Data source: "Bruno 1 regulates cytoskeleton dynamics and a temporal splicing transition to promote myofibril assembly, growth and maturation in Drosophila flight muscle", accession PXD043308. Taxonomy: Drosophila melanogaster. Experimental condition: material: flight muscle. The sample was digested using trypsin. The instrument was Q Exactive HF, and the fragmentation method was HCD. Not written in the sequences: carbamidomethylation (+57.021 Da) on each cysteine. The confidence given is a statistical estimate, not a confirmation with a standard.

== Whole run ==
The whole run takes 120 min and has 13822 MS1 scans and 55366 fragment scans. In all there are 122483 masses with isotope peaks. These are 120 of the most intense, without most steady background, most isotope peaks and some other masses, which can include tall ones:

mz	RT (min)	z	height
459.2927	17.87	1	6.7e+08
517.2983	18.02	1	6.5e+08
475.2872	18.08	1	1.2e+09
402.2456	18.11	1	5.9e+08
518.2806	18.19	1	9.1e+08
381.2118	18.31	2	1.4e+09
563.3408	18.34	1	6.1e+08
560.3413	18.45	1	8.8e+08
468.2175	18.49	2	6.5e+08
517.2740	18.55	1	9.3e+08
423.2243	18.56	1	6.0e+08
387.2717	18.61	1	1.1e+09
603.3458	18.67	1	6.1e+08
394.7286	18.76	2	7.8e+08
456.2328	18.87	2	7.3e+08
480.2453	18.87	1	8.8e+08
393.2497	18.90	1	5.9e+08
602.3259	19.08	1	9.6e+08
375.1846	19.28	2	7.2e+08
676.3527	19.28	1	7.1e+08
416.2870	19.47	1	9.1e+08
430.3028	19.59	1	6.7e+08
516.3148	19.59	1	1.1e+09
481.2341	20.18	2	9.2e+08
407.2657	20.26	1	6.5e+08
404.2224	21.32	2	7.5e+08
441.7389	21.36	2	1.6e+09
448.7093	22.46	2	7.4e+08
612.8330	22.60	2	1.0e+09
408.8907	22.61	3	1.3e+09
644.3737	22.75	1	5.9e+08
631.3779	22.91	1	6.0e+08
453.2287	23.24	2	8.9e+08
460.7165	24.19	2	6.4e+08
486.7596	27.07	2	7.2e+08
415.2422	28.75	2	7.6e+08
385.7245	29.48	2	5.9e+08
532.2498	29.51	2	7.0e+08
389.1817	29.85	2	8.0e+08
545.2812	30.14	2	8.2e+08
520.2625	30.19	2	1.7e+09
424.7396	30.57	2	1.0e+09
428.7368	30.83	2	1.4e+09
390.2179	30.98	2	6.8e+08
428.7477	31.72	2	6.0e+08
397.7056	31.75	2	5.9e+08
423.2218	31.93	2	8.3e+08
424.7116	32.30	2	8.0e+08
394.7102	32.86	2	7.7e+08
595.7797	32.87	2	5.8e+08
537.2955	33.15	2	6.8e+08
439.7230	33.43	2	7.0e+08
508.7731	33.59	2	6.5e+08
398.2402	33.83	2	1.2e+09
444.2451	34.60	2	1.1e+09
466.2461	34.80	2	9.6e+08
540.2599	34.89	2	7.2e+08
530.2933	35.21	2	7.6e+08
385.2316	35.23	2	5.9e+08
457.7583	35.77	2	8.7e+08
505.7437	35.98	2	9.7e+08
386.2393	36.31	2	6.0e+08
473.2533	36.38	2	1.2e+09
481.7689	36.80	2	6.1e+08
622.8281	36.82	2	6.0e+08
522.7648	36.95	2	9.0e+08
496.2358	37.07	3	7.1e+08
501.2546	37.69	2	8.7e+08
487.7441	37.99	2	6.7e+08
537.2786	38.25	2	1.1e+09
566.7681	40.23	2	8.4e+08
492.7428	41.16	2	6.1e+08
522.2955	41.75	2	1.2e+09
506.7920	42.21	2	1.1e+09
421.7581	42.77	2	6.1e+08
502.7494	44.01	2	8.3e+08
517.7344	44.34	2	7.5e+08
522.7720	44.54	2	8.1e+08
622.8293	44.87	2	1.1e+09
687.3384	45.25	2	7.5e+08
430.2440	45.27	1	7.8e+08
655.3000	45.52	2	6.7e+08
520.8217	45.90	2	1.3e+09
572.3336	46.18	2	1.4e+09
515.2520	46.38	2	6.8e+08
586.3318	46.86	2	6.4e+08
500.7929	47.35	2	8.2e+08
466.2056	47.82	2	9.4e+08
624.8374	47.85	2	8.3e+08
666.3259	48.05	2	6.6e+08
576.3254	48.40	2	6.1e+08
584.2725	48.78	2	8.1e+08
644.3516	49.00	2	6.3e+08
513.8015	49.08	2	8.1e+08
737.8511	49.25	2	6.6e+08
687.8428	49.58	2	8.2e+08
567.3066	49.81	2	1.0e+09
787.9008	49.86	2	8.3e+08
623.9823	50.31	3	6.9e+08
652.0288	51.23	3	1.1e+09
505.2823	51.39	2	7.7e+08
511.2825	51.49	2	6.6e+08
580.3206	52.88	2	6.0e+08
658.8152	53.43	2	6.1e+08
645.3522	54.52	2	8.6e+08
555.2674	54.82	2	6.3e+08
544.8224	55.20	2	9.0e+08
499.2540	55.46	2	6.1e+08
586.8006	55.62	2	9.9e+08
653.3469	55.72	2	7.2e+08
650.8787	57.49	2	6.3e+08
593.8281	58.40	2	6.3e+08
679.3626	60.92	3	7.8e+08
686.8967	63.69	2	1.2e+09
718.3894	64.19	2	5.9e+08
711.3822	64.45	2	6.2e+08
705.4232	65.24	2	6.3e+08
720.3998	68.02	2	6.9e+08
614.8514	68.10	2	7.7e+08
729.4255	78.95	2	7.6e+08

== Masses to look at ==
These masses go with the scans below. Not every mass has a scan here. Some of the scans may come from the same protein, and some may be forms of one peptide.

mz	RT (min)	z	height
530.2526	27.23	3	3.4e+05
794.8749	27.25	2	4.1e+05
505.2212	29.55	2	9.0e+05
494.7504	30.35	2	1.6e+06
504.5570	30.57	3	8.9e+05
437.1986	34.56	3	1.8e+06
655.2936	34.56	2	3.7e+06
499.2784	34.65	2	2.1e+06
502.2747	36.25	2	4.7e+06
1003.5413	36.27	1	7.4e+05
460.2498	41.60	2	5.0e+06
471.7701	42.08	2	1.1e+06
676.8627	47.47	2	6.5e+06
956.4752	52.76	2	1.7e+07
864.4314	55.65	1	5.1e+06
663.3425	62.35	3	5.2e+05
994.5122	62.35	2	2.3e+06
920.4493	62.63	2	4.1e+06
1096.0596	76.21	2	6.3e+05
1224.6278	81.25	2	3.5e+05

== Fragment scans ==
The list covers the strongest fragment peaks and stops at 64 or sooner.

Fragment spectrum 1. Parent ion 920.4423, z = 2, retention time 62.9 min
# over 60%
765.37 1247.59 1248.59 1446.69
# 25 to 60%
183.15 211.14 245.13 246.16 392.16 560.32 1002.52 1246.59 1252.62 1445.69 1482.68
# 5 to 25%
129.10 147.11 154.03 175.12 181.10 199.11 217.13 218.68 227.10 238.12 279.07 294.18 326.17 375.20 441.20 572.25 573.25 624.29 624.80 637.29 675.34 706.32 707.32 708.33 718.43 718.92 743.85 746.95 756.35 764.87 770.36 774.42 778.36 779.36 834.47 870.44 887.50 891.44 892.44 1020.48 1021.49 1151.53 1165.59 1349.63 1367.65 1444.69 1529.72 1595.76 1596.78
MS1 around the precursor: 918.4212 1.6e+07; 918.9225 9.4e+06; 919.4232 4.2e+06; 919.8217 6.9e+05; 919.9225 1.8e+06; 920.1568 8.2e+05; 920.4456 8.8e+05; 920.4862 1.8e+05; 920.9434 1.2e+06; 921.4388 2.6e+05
Explained peaks: 175.12 -> y1 +R | 246.16 -> y2 +A | 560.32 -> y6 | 675.34 -> y7 +D | 774.42 -> y8 +V | 887.50 -> y9 +I | 1002.52 -> y10 +D | 1165.59 -> y11 +Y | 1252.62 -> y12 +S | 1367.65 -> y13 +D | 1482.68 -> y14 +D | 1595.76 -> y15 +I | 245.13 -> b2 +FP | 1349.63 -> y13-18 | 217.13 -> a2 | 326.17 -> PID internal | 441.20 -> PIDD internal
ID: FPIDDSYDIVDSAGVAR (prob. 0.99)

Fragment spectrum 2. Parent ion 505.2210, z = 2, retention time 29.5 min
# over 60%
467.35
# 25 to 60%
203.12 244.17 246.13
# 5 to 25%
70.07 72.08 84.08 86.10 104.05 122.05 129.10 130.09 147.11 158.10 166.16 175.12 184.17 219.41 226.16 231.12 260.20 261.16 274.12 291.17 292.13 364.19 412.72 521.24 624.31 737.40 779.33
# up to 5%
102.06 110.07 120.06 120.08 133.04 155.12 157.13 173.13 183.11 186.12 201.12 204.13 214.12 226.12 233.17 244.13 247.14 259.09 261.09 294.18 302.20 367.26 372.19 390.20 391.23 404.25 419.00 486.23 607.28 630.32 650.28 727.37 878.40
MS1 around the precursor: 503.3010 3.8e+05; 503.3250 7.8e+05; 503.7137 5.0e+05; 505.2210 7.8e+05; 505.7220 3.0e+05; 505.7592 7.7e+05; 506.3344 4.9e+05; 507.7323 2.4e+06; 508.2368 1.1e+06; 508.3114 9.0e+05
Explained peaks: 147.11 -> y1 +K | 261.16 -> y2 +N | 390.20 -> y3 +E | 521.24 -> y4 +M | 650.28 -> y5 +E | 779.33 -> y6 +E | 878.40 -> y7 +V | 231.12 -> b2 +MV | 129.10 -> y1-18 | 130.09 -> y1-17 | 372.19 -> y3-18 | 203.12 -> a2 | 72.08 -> imm V | 84.08 -> imm K-17 | 102.06 -> imm E | 104.05 -> imm M
ID: MVEEMENK (prob. 0.99)

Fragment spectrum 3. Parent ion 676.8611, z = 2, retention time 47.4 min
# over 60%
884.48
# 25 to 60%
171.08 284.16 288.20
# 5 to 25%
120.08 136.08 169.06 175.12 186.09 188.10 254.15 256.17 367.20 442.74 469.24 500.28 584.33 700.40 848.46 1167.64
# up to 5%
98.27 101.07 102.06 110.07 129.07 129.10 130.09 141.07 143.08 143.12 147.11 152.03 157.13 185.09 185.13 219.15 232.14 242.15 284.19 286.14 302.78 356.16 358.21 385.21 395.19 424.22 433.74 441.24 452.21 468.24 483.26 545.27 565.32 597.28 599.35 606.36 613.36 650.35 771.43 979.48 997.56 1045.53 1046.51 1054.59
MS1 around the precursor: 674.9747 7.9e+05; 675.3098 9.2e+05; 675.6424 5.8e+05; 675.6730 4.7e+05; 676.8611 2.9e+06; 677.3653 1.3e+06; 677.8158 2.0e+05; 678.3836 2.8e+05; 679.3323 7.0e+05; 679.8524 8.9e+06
Explained peaks: 175.12 -> y1 +R | 288.20 -> y2 +I | 500.28 -> y4 +PD | 599.35 -> y5 +V | 700.40 -> y6 +T | 771.43 -> y7 +A | 884.48 -> y8 +P[Oxidation] | 442.74 -> y8(2+) | 997.56 -> y9 +L | 1054.59 -> y10 +G | 1167.64 -> y11 +P[Oxidation] | 584.33 -> y11(2+) | 186.09 -> b2 +GQ | 356.16 -> b4 +P[Oxidation]G | 469.24 -> b5 +L | 483.26 -> y4-17 | 433.74 -> y8-18(2+) | 169.06 -> b2-17 | 452.21 -> b5-17 | 441.24 -> a5 | 143.08 -> P[Oxidation]G-28 internal | 171.08 -> P[Oxidation]G internal | 185.09 -> P[Oxidation]A internal | 284.16 -> P[Oxidation]GL internal | 286.14 -> P[Oxidation]AT internal | 385.21 -> P[Oxidation]ATV internal | 468.24 -> P[Oxidation]GLP[Oxidation]A internal | 597.28 -> P[Oxidation]ATVPD internal | 101.07 -> imm Q
ID: GQP[Oxidation]GLP[Oxidation]ATVPDIR (prob. 0.90)

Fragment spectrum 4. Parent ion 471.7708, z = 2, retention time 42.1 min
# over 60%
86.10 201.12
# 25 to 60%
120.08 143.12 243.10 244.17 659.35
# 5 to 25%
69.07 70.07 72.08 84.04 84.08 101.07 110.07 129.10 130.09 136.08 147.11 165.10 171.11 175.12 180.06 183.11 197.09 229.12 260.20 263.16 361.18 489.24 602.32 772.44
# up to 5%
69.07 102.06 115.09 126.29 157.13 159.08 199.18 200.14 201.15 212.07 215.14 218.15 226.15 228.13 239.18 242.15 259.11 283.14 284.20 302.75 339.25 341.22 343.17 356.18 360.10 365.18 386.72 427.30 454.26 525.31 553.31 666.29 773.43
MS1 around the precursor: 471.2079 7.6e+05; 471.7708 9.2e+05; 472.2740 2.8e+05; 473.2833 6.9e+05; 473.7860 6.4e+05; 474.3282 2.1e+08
Explained peaks: 175.12 -> y1 +R | 361.18 -> y3 +GE | 489.24 -> y4 +Q | 602.32 -> y5 +I | 659.35 -> y6 +G | 772.44 -> y7 +I | 386.72 -> y7(2+) | 171.11 -> b2 +GL | 284.20 -> b3 +I | 341.22 -> b4 +G | 343.17 -> y3-18 | 143.12 -> a2 | 84.04 -> imm E-18 | 86.10 -> imm L/I | 101.07 -> imm Q | 102.06 -> imm E
ID: GLIGIQGER (prob. 0.99)

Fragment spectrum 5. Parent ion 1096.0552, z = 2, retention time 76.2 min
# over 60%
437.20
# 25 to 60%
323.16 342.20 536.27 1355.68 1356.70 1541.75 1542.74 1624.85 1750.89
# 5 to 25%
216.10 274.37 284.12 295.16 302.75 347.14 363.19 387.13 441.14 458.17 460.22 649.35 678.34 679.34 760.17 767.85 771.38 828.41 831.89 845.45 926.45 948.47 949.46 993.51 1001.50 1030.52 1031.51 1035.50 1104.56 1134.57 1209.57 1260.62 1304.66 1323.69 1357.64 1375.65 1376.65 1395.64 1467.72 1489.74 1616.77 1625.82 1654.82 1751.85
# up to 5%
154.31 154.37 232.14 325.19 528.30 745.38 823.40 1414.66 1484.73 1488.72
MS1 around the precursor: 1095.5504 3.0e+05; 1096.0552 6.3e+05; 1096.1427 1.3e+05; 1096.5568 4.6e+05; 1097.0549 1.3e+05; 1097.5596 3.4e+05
Explained peaks: 948.47 -> y8 | 1035.50 -> y9 +S | 1134.57 -> y10 +V | 1304.66 -> y12 +GL | 1467.72 -> y13 +Y | 1750.89 -> y16 +PAD | 342.20 -> b3 +LLD | 1030.52 -> y19-18(2+) | 926.45 -> b9-18
ID: LLDVPADYGLVSPSAFWGQR (prob. 0.90)

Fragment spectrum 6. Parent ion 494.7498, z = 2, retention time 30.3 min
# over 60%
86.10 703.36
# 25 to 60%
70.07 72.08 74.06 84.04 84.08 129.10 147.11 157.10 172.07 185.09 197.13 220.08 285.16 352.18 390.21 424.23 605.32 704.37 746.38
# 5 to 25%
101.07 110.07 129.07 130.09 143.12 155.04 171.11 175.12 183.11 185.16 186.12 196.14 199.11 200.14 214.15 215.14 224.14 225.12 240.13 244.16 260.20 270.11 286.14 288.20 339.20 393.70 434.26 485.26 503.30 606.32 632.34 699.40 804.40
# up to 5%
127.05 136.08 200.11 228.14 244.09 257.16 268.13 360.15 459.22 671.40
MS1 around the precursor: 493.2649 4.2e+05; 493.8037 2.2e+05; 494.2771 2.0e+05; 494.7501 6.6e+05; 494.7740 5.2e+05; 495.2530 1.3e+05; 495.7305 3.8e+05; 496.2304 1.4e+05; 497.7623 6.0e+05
Explained peaks: 147.11 -> y1 +K | 434.26 -> y4 +LSS | 703.36 -> y7 +PGD | 352.18 -> y7(2+) | 185.09 -> b2 +SP | 286.14 -> b3 +T | 129.10 -> y1-18 | 130.09 -> y1-17 | 393.70 -> y8-18(2+) | 268.13 -> b3-18 | 157.10 -> a2 | 270.11 -> PGD internal | 70.07 -> imm P | 74.06 -> imm T | 84.08 -> imm K-17 | 86.10 -> imm L/I
ID: SPTPGDLSSK (prob. 0.99)

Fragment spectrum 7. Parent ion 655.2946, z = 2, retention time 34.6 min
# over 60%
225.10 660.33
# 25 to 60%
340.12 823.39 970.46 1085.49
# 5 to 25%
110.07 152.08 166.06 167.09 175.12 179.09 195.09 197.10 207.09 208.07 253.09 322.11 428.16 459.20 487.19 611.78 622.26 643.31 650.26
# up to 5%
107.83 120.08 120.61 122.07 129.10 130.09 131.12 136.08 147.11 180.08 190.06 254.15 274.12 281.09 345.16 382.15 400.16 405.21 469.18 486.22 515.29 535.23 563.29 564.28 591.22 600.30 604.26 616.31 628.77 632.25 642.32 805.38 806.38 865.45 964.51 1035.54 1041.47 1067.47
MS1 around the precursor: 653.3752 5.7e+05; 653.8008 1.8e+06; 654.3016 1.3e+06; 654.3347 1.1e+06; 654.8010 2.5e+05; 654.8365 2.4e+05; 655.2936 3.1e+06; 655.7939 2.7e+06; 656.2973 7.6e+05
Explained peaks: 175.12 -> y1 +R | 405.21 -> y3 +TE | 660.33 -> y6 +PGT | 823.39 -> y7 +Y | 970.46 -> y8 +F | 1085.49 -> y9 +D | 611.78 -> y10(2+) +H | 225.10 -> b2 +SH | 340.12 -> b3 +D | 487.19 -> b4 +F | 650.26 -> b5 +Y | 642.32 -> y6-18 | 643.31 -> y6-17 | 805.38 -> y7-18 | 1067.47 -> y9-18 | 207.09 -> b2-18 | 322.11 -> b3-18 | 469.18 -> b4-18 | 632.25 -> b5-18 | 197.10 -> a2 | 459.20 -> a4 | 622.26 -> a5 | 253.09 -> HD internal | 400.16 -> HDF internal | 486.22 -> PGTTE internal | 110.07 -> imm H | 120.08 -> imm F | 136.08 -> imm Y
ID: SHDFYPGTTER (prob. 0.99)

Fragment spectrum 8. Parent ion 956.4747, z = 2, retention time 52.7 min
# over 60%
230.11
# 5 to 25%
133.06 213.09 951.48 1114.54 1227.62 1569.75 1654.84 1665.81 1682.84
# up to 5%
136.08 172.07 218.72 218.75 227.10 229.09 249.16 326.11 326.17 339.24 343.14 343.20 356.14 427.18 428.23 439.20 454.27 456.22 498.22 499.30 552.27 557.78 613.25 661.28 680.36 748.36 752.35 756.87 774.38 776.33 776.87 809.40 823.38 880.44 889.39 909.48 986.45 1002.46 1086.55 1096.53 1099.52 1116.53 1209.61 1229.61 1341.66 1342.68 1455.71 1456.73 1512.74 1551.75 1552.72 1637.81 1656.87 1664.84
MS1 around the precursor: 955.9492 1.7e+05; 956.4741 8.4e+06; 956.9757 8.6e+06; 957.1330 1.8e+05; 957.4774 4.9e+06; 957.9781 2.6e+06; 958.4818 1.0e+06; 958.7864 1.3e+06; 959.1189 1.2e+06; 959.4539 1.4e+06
Explained peaks: 133.06 -> y1 +N | 230.11 -> y2 +P | 343.20 -> y3 +I | 339.24 -> b3 +KPI | 454.27 -> b4 +D | 680.36 -> b6 +PE | 809.40 -> b7 +E | 880.44 -> b8 +A | 951.48 -> b9 +A | 1114.54 -> b10 +Y | 557.78 -> b10(2+) | 1227.62 -> b11 +I | 1341.66 -> b12 +N | 1455.71 -> b13 +N | 1512.74 -> b14 +G | 756.87 -> b14(2+) | 1569.75 -> b15 +G | 1682.84 -> b16 +I | 213.09 -> y2-17 | 326.17 -> y3-17 | 1096.53 -> b10-18 | 1209.61 -> b11-18 | 748.36 -> b14-17(2+) | 1551.75 -> b15-18 | 1552.72 -> b15-17 | 776.87 -> b15-17(2+) | 1664.84 -> b16-18 | 1665.81 -> b16-17 | 1086.55 -> a10 | 1654.84 -> a16 | 172.07 -> NG internal | 227.10 -> PE internal | 229.09 -> NN internal | 343.14 -> NNGG internal | 356.14 -> PEE internal | 427.18 -> PEEA internal | 498.22 -> PEEAA internal | 661.28 -> PEEAAY internal | 136.08 -> imm Y
ID: KPIDPEEAAYINNGGIPN (prob. 0.99)

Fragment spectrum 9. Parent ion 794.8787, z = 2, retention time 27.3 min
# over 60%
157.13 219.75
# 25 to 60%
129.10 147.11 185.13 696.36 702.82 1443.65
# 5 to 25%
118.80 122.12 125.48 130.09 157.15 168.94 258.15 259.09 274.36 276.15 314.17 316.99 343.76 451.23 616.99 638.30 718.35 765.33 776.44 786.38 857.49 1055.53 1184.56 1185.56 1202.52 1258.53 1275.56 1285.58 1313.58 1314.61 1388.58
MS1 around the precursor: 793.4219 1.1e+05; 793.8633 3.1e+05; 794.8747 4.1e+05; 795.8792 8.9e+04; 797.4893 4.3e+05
Explained peaks: 147.11 -> y1 +K | 276.15 -> y2 +E | 1275.56 -> y10 | 638.30 -> y10(2+) | 702.82 -> y11(2+) +E | 185.13 -> b2 +AI | 314.17 -> b3 +E | 1055.53 -> b9 | 1184.56 -> b10 +E | 1313.58 -> b11 +E | 129.10 -> y1-18 | 130.09 -> y1-17 | 258.15 -> y2-18 | 1258.53 -> y10-17 | 157.13 -> a2 | 786.38 -> prec-17(2+) | 259.09 -> EE internal | 1185.56 -> b10+i
ID: AIEEAQQREEEEK (prob. 0.99)

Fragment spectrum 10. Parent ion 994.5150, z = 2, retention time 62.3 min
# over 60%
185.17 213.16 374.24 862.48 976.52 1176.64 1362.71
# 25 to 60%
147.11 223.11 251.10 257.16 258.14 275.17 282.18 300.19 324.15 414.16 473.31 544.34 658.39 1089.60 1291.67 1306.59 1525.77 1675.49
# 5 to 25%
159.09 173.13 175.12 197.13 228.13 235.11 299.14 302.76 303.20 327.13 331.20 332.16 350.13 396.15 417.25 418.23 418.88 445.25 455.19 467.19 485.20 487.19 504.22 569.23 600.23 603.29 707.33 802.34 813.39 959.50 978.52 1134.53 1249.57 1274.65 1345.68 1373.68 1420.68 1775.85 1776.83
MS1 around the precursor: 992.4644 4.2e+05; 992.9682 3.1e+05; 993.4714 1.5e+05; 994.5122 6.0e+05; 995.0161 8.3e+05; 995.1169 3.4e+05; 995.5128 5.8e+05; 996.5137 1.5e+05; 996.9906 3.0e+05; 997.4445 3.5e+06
Explained peaks: 147.11 -> y1 +K | 275.17 -> y2 +Q | 374.24 -> y3 +V | 473.31 -> y4 +V | 544.34 -> y5 +A | 658.39 -> y6 +N | 862.48 -> y8 +GF | 976.52 -> y9 +N | 1089.60 -> y10 +I | 1176.64 -> y11 +S | 1291.67 -> y12 +D | 1362.71 -> y13 +A | 1525.77 -> y14 +Y | 1775.85 -> y16 +SY | 213.16 -> b2 +IV | 300.19 -> b3 +S | 257.16 -> y2-18 | 258.14 -> y2-17 | 959.50 -> y9-17 | 1274.65 -> y12-17 | 1345.68 -> y13-17 | 282.18 -> b3-18 | 445.25 -> b4-18 | 185.17 -> a2 | 223.11 -> SY-28 internal | 228.13 -> IN internal | 235.11 -> YA internal | 251.10 -> SY internal | 299.14 -> YY-28 internal | 327.13 -> YY internal | 350.13 -> YAD internal | 396.15 -> SYY-18 internal | 414.16 -> SYY internal
ID: IVSYYADSINGFNAVVQK (prob. 0.99)

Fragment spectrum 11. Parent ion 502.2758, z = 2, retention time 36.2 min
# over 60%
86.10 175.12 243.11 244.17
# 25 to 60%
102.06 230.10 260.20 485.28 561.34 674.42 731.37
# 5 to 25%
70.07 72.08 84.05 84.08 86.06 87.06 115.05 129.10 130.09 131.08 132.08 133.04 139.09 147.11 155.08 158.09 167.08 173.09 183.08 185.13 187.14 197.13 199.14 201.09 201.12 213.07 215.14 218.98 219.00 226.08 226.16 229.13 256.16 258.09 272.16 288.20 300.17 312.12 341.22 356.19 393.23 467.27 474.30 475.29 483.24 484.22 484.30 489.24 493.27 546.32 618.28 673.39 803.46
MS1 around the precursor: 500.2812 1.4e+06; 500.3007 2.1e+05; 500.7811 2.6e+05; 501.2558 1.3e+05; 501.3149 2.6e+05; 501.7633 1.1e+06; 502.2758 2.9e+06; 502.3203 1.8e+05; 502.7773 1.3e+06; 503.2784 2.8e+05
Explained peaks: 147.11 -> y1 +K | 475.29 -> y4 +SLQ | 546.32 -> y5 +A | 115.05 -> b2 +GG | 129.10 -> y1-18 | 130.09 -> y1-17 | 226.08 -> b3-18 | 87.06 -> a2 | 493.27 -> prec-18(2+) | 84.05 -> imm E-18 | 84.08 -> imm K-17 | 86.10 -> imm L/I | 102.06 -> imm E
ID: GGETIASLQK (prob. 0.90)

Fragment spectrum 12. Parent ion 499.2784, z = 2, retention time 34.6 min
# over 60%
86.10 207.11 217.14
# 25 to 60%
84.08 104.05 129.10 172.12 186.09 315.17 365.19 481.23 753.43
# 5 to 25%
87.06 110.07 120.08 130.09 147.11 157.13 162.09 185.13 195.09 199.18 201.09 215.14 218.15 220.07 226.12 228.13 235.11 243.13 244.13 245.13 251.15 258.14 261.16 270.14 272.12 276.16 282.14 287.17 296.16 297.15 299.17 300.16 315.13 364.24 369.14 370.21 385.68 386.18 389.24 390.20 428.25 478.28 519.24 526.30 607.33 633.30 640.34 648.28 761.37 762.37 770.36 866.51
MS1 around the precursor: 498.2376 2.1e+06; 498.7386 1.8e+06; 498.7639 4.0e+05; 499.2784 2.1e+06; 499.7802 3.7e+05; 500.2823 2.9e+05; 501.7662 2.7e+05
Explained peaks: 147.11 -> y1 +K | 276.16 -> y2 +E | 389.24 -> y3 +I | 526.30 -> y4 +H | 640.34 -> y5 +N | 753.43 -> y6 +I | 866.51 -> y7 +I | 245.13 -> b2 +MI | 129.10 -> y1-18 | 130.09 -> y1-17 | 258.14 -> y2-18 | 296.16 -> b5-18(2+) | 217.14 -> a2 | 365.19 -> INH internal | 478.28 -> IINH internal | 84.08 -> imm K-17 | 86.10 -> imm L/I | 87.06 -> imm N | 104.05 -> imm M | 110.07 -> imm H
ID: MIINHIEK (prob. 0.99)
Likely also present: SFIEENEK (2+), giving 235.11 -> b2 | 390.20 -> y3 | 519.24 -> y4 | 648.28 -> y5 | 761.37 -> y6

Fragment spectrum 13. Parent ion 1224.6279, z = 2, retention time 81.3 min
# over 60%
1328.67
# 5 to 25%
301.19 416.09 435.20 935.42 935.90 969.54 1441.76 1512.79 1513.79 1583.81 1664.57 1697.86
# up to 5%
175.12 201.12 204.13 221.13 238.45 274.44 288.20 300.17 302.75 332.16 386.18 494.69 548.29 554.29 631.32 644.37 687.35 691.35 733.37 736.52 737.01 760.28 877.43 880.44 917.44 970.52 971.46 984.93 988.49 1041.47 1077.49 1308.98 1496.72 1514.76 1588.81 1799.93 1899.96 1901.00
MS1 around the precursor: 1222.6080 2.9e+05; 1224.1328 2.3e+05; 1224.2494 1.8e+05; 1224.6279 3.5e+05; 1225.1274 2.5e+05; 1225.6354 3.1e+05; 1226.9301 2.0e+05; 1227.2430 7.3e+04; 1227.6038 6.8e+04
Explained peaks: 175.12 -> y1 +R | 288.20 -> y2 +I | 644.37 -> y5 +NIE | 969.54 -> y8 +PVE | 1328.67 -> y11 +PMM | 1441.76 -> y12 +I | 1512.79 -> y13 +A | 1583.81 -> y14 +A | 1697.86 -> y15 +N | 1899.96 -> y17 +TT | 435.20 -> b3 +TFW | 548.29 -> b4 +L | 631.32 -> b5-18 | 917.44 -> b8-18 | 988.49 -> b9-18 | 221.13 -> a2 | 300.17 -> WL internal | 1513.79 -> y13+i
ID: TFWLTTNAAIPMMPVENIEIR with an M+1 precursor (prob. 0.99)

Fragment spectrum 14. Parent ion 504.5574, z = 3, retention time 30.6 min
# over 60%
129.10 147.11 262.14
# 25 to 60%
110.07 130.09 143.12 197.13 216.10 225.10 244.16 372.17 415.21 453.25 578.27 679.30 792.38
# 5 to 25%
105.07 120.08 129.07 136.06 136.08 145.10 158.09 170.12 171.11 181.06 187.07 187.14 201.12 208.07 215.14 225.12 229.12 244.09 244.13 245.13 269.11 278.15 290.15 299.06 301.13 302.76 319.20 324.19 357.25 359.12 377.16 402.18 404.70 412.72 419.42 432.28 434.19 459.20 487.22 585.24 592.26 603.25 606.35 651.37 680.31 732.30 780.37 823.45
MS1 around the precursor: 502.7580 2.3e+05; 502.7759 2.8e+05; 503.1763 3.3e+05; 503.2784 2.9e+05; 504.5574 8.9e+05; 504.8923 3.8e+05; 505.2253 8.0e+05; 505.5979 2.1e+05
Explained peaks: 147.11 -> y1 +K | 278.15 -> y2 +M | 415.21 -> y3 +H | 578.27 -> y4 +Y | 780.37 -> y6 +TT | 225.10 -> b2 +SH | 372.17 -> b3 +F | 459.20 -> b4 +S | 603.25 -> b6 +SG | 732.30 -> b7 +E | 129.10 -> y1-18 | 130.09 -> y1-17 | 585.24 -> b6-18 | 402.18 -> TYH internal | 110.07 -> imm H | 120.08 -> imm F | 136.08 -> imm Y
ID: SHFSSGETTYHMK (prob. 0.99)

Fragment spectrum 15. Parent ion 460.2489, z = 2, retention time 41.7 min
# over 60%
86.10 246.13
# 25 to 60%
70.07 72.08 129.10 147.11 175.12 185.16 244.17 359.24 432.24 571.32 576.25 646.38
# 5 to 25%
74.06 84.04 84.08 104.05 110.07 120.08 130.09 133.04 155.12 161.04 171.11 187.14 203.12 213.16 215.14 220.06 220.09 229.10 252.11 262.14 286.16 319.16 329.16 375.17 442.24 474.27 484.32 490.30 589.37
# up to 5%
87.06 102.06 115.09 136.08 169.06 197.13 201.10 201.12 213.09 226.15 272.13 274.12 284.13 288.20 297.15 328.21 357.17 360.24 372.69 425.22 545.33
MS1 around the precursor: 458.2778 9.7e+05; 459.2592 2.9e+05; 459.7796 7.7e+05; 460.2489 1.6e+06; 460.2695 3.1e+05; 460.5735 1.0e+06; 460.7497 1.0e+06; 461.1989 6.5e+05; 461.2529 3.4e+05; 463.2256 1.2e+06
Explained peaks: 147.11 -> y1 +K | 262.14 -> y2 +D | 319.16 -> y3 +G | 432.24 -> y4 +I | 545.33 -> y5 +I | 646.38 -> y6 +T | 274.12 -> b2 +CI | 375.17 -> b3 +T | 129.10 -> y1-18 | 130.09 -> y1-17 | 133.04 -> a1 | 246.13 -> a2 | 74.06 -> imm T | 84.08 -> imm K-17 | 86.10 -> imm L/I
ID: CITIIGDK (prob. 0.99)

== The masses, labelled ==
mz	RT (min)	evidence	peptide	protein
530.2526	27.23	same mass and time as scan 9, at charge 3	AIEEAQQREEEEK	ens
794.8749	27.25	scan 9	AIEEAQQREEEEK	ens
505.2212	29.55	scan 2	MVEEMENK	cpb
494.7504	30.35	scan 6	SPTPGDLSSK	ps
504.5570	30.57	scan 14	SHFSSGETTYHMK	a variant or close relative of ps
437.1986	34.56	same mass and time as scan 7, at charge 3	SHDFYPGTTER	ps
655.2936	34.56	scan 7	SHDFYPGTTER	ps
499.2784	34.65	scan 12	MIINHIEK	CCT8
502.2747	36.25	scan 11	GGETIASLQK	ps
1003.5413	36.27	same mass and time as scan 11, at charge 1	GGETIASLQK	ps
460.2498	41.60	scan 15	CITIIGDK	ps
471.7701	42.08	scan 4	GLIGIQGER	Col4a1
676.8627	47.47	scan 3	GQP[Oxidation]GLP[Oxidation]ATVPDIR	Col4a1
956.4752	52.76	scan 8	KPIDPEEAAYINNGGIPN	GM12693p (B7YZH7)
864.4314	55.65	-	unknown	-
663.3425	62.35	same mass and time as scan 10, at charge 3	IVSYYADSINGFNAVVQK	Cpr64Ad
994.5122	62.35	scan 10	IVSYYADSINGFNAVVQK	Cpr64Ad
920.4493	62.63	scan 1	FPIDDSYDIVDSAGVAR	Col4a1
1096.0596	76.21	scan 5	LLDVPADYGLVSPSAFWGQR	ens
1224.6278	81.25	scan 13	TFWLTTNAAIPMMPVENIEIR with an M+1 precursor	Col4a1

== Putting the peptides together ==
- Scans 1, 3, 4 and 13: 4 peptides of Collagen alpha-1(IV) chain (Col4a1, P08120). These scans cover residues 49-65, 1213-1225, 1489-1497 and 1630-1650 of its 1779 residues.
- Scans 5 and 9: 2 peptides of Ensconsin, isoform F (ens, A8JNK1). These scans cover residues 183-202 and 982-994 of its 1241 residues.
- Scans 6, 7, 11, 14 and 15: 5 peptides of RNA-binding protein Pasilla (ps, A0A0B4KGY6) or of its close relatives.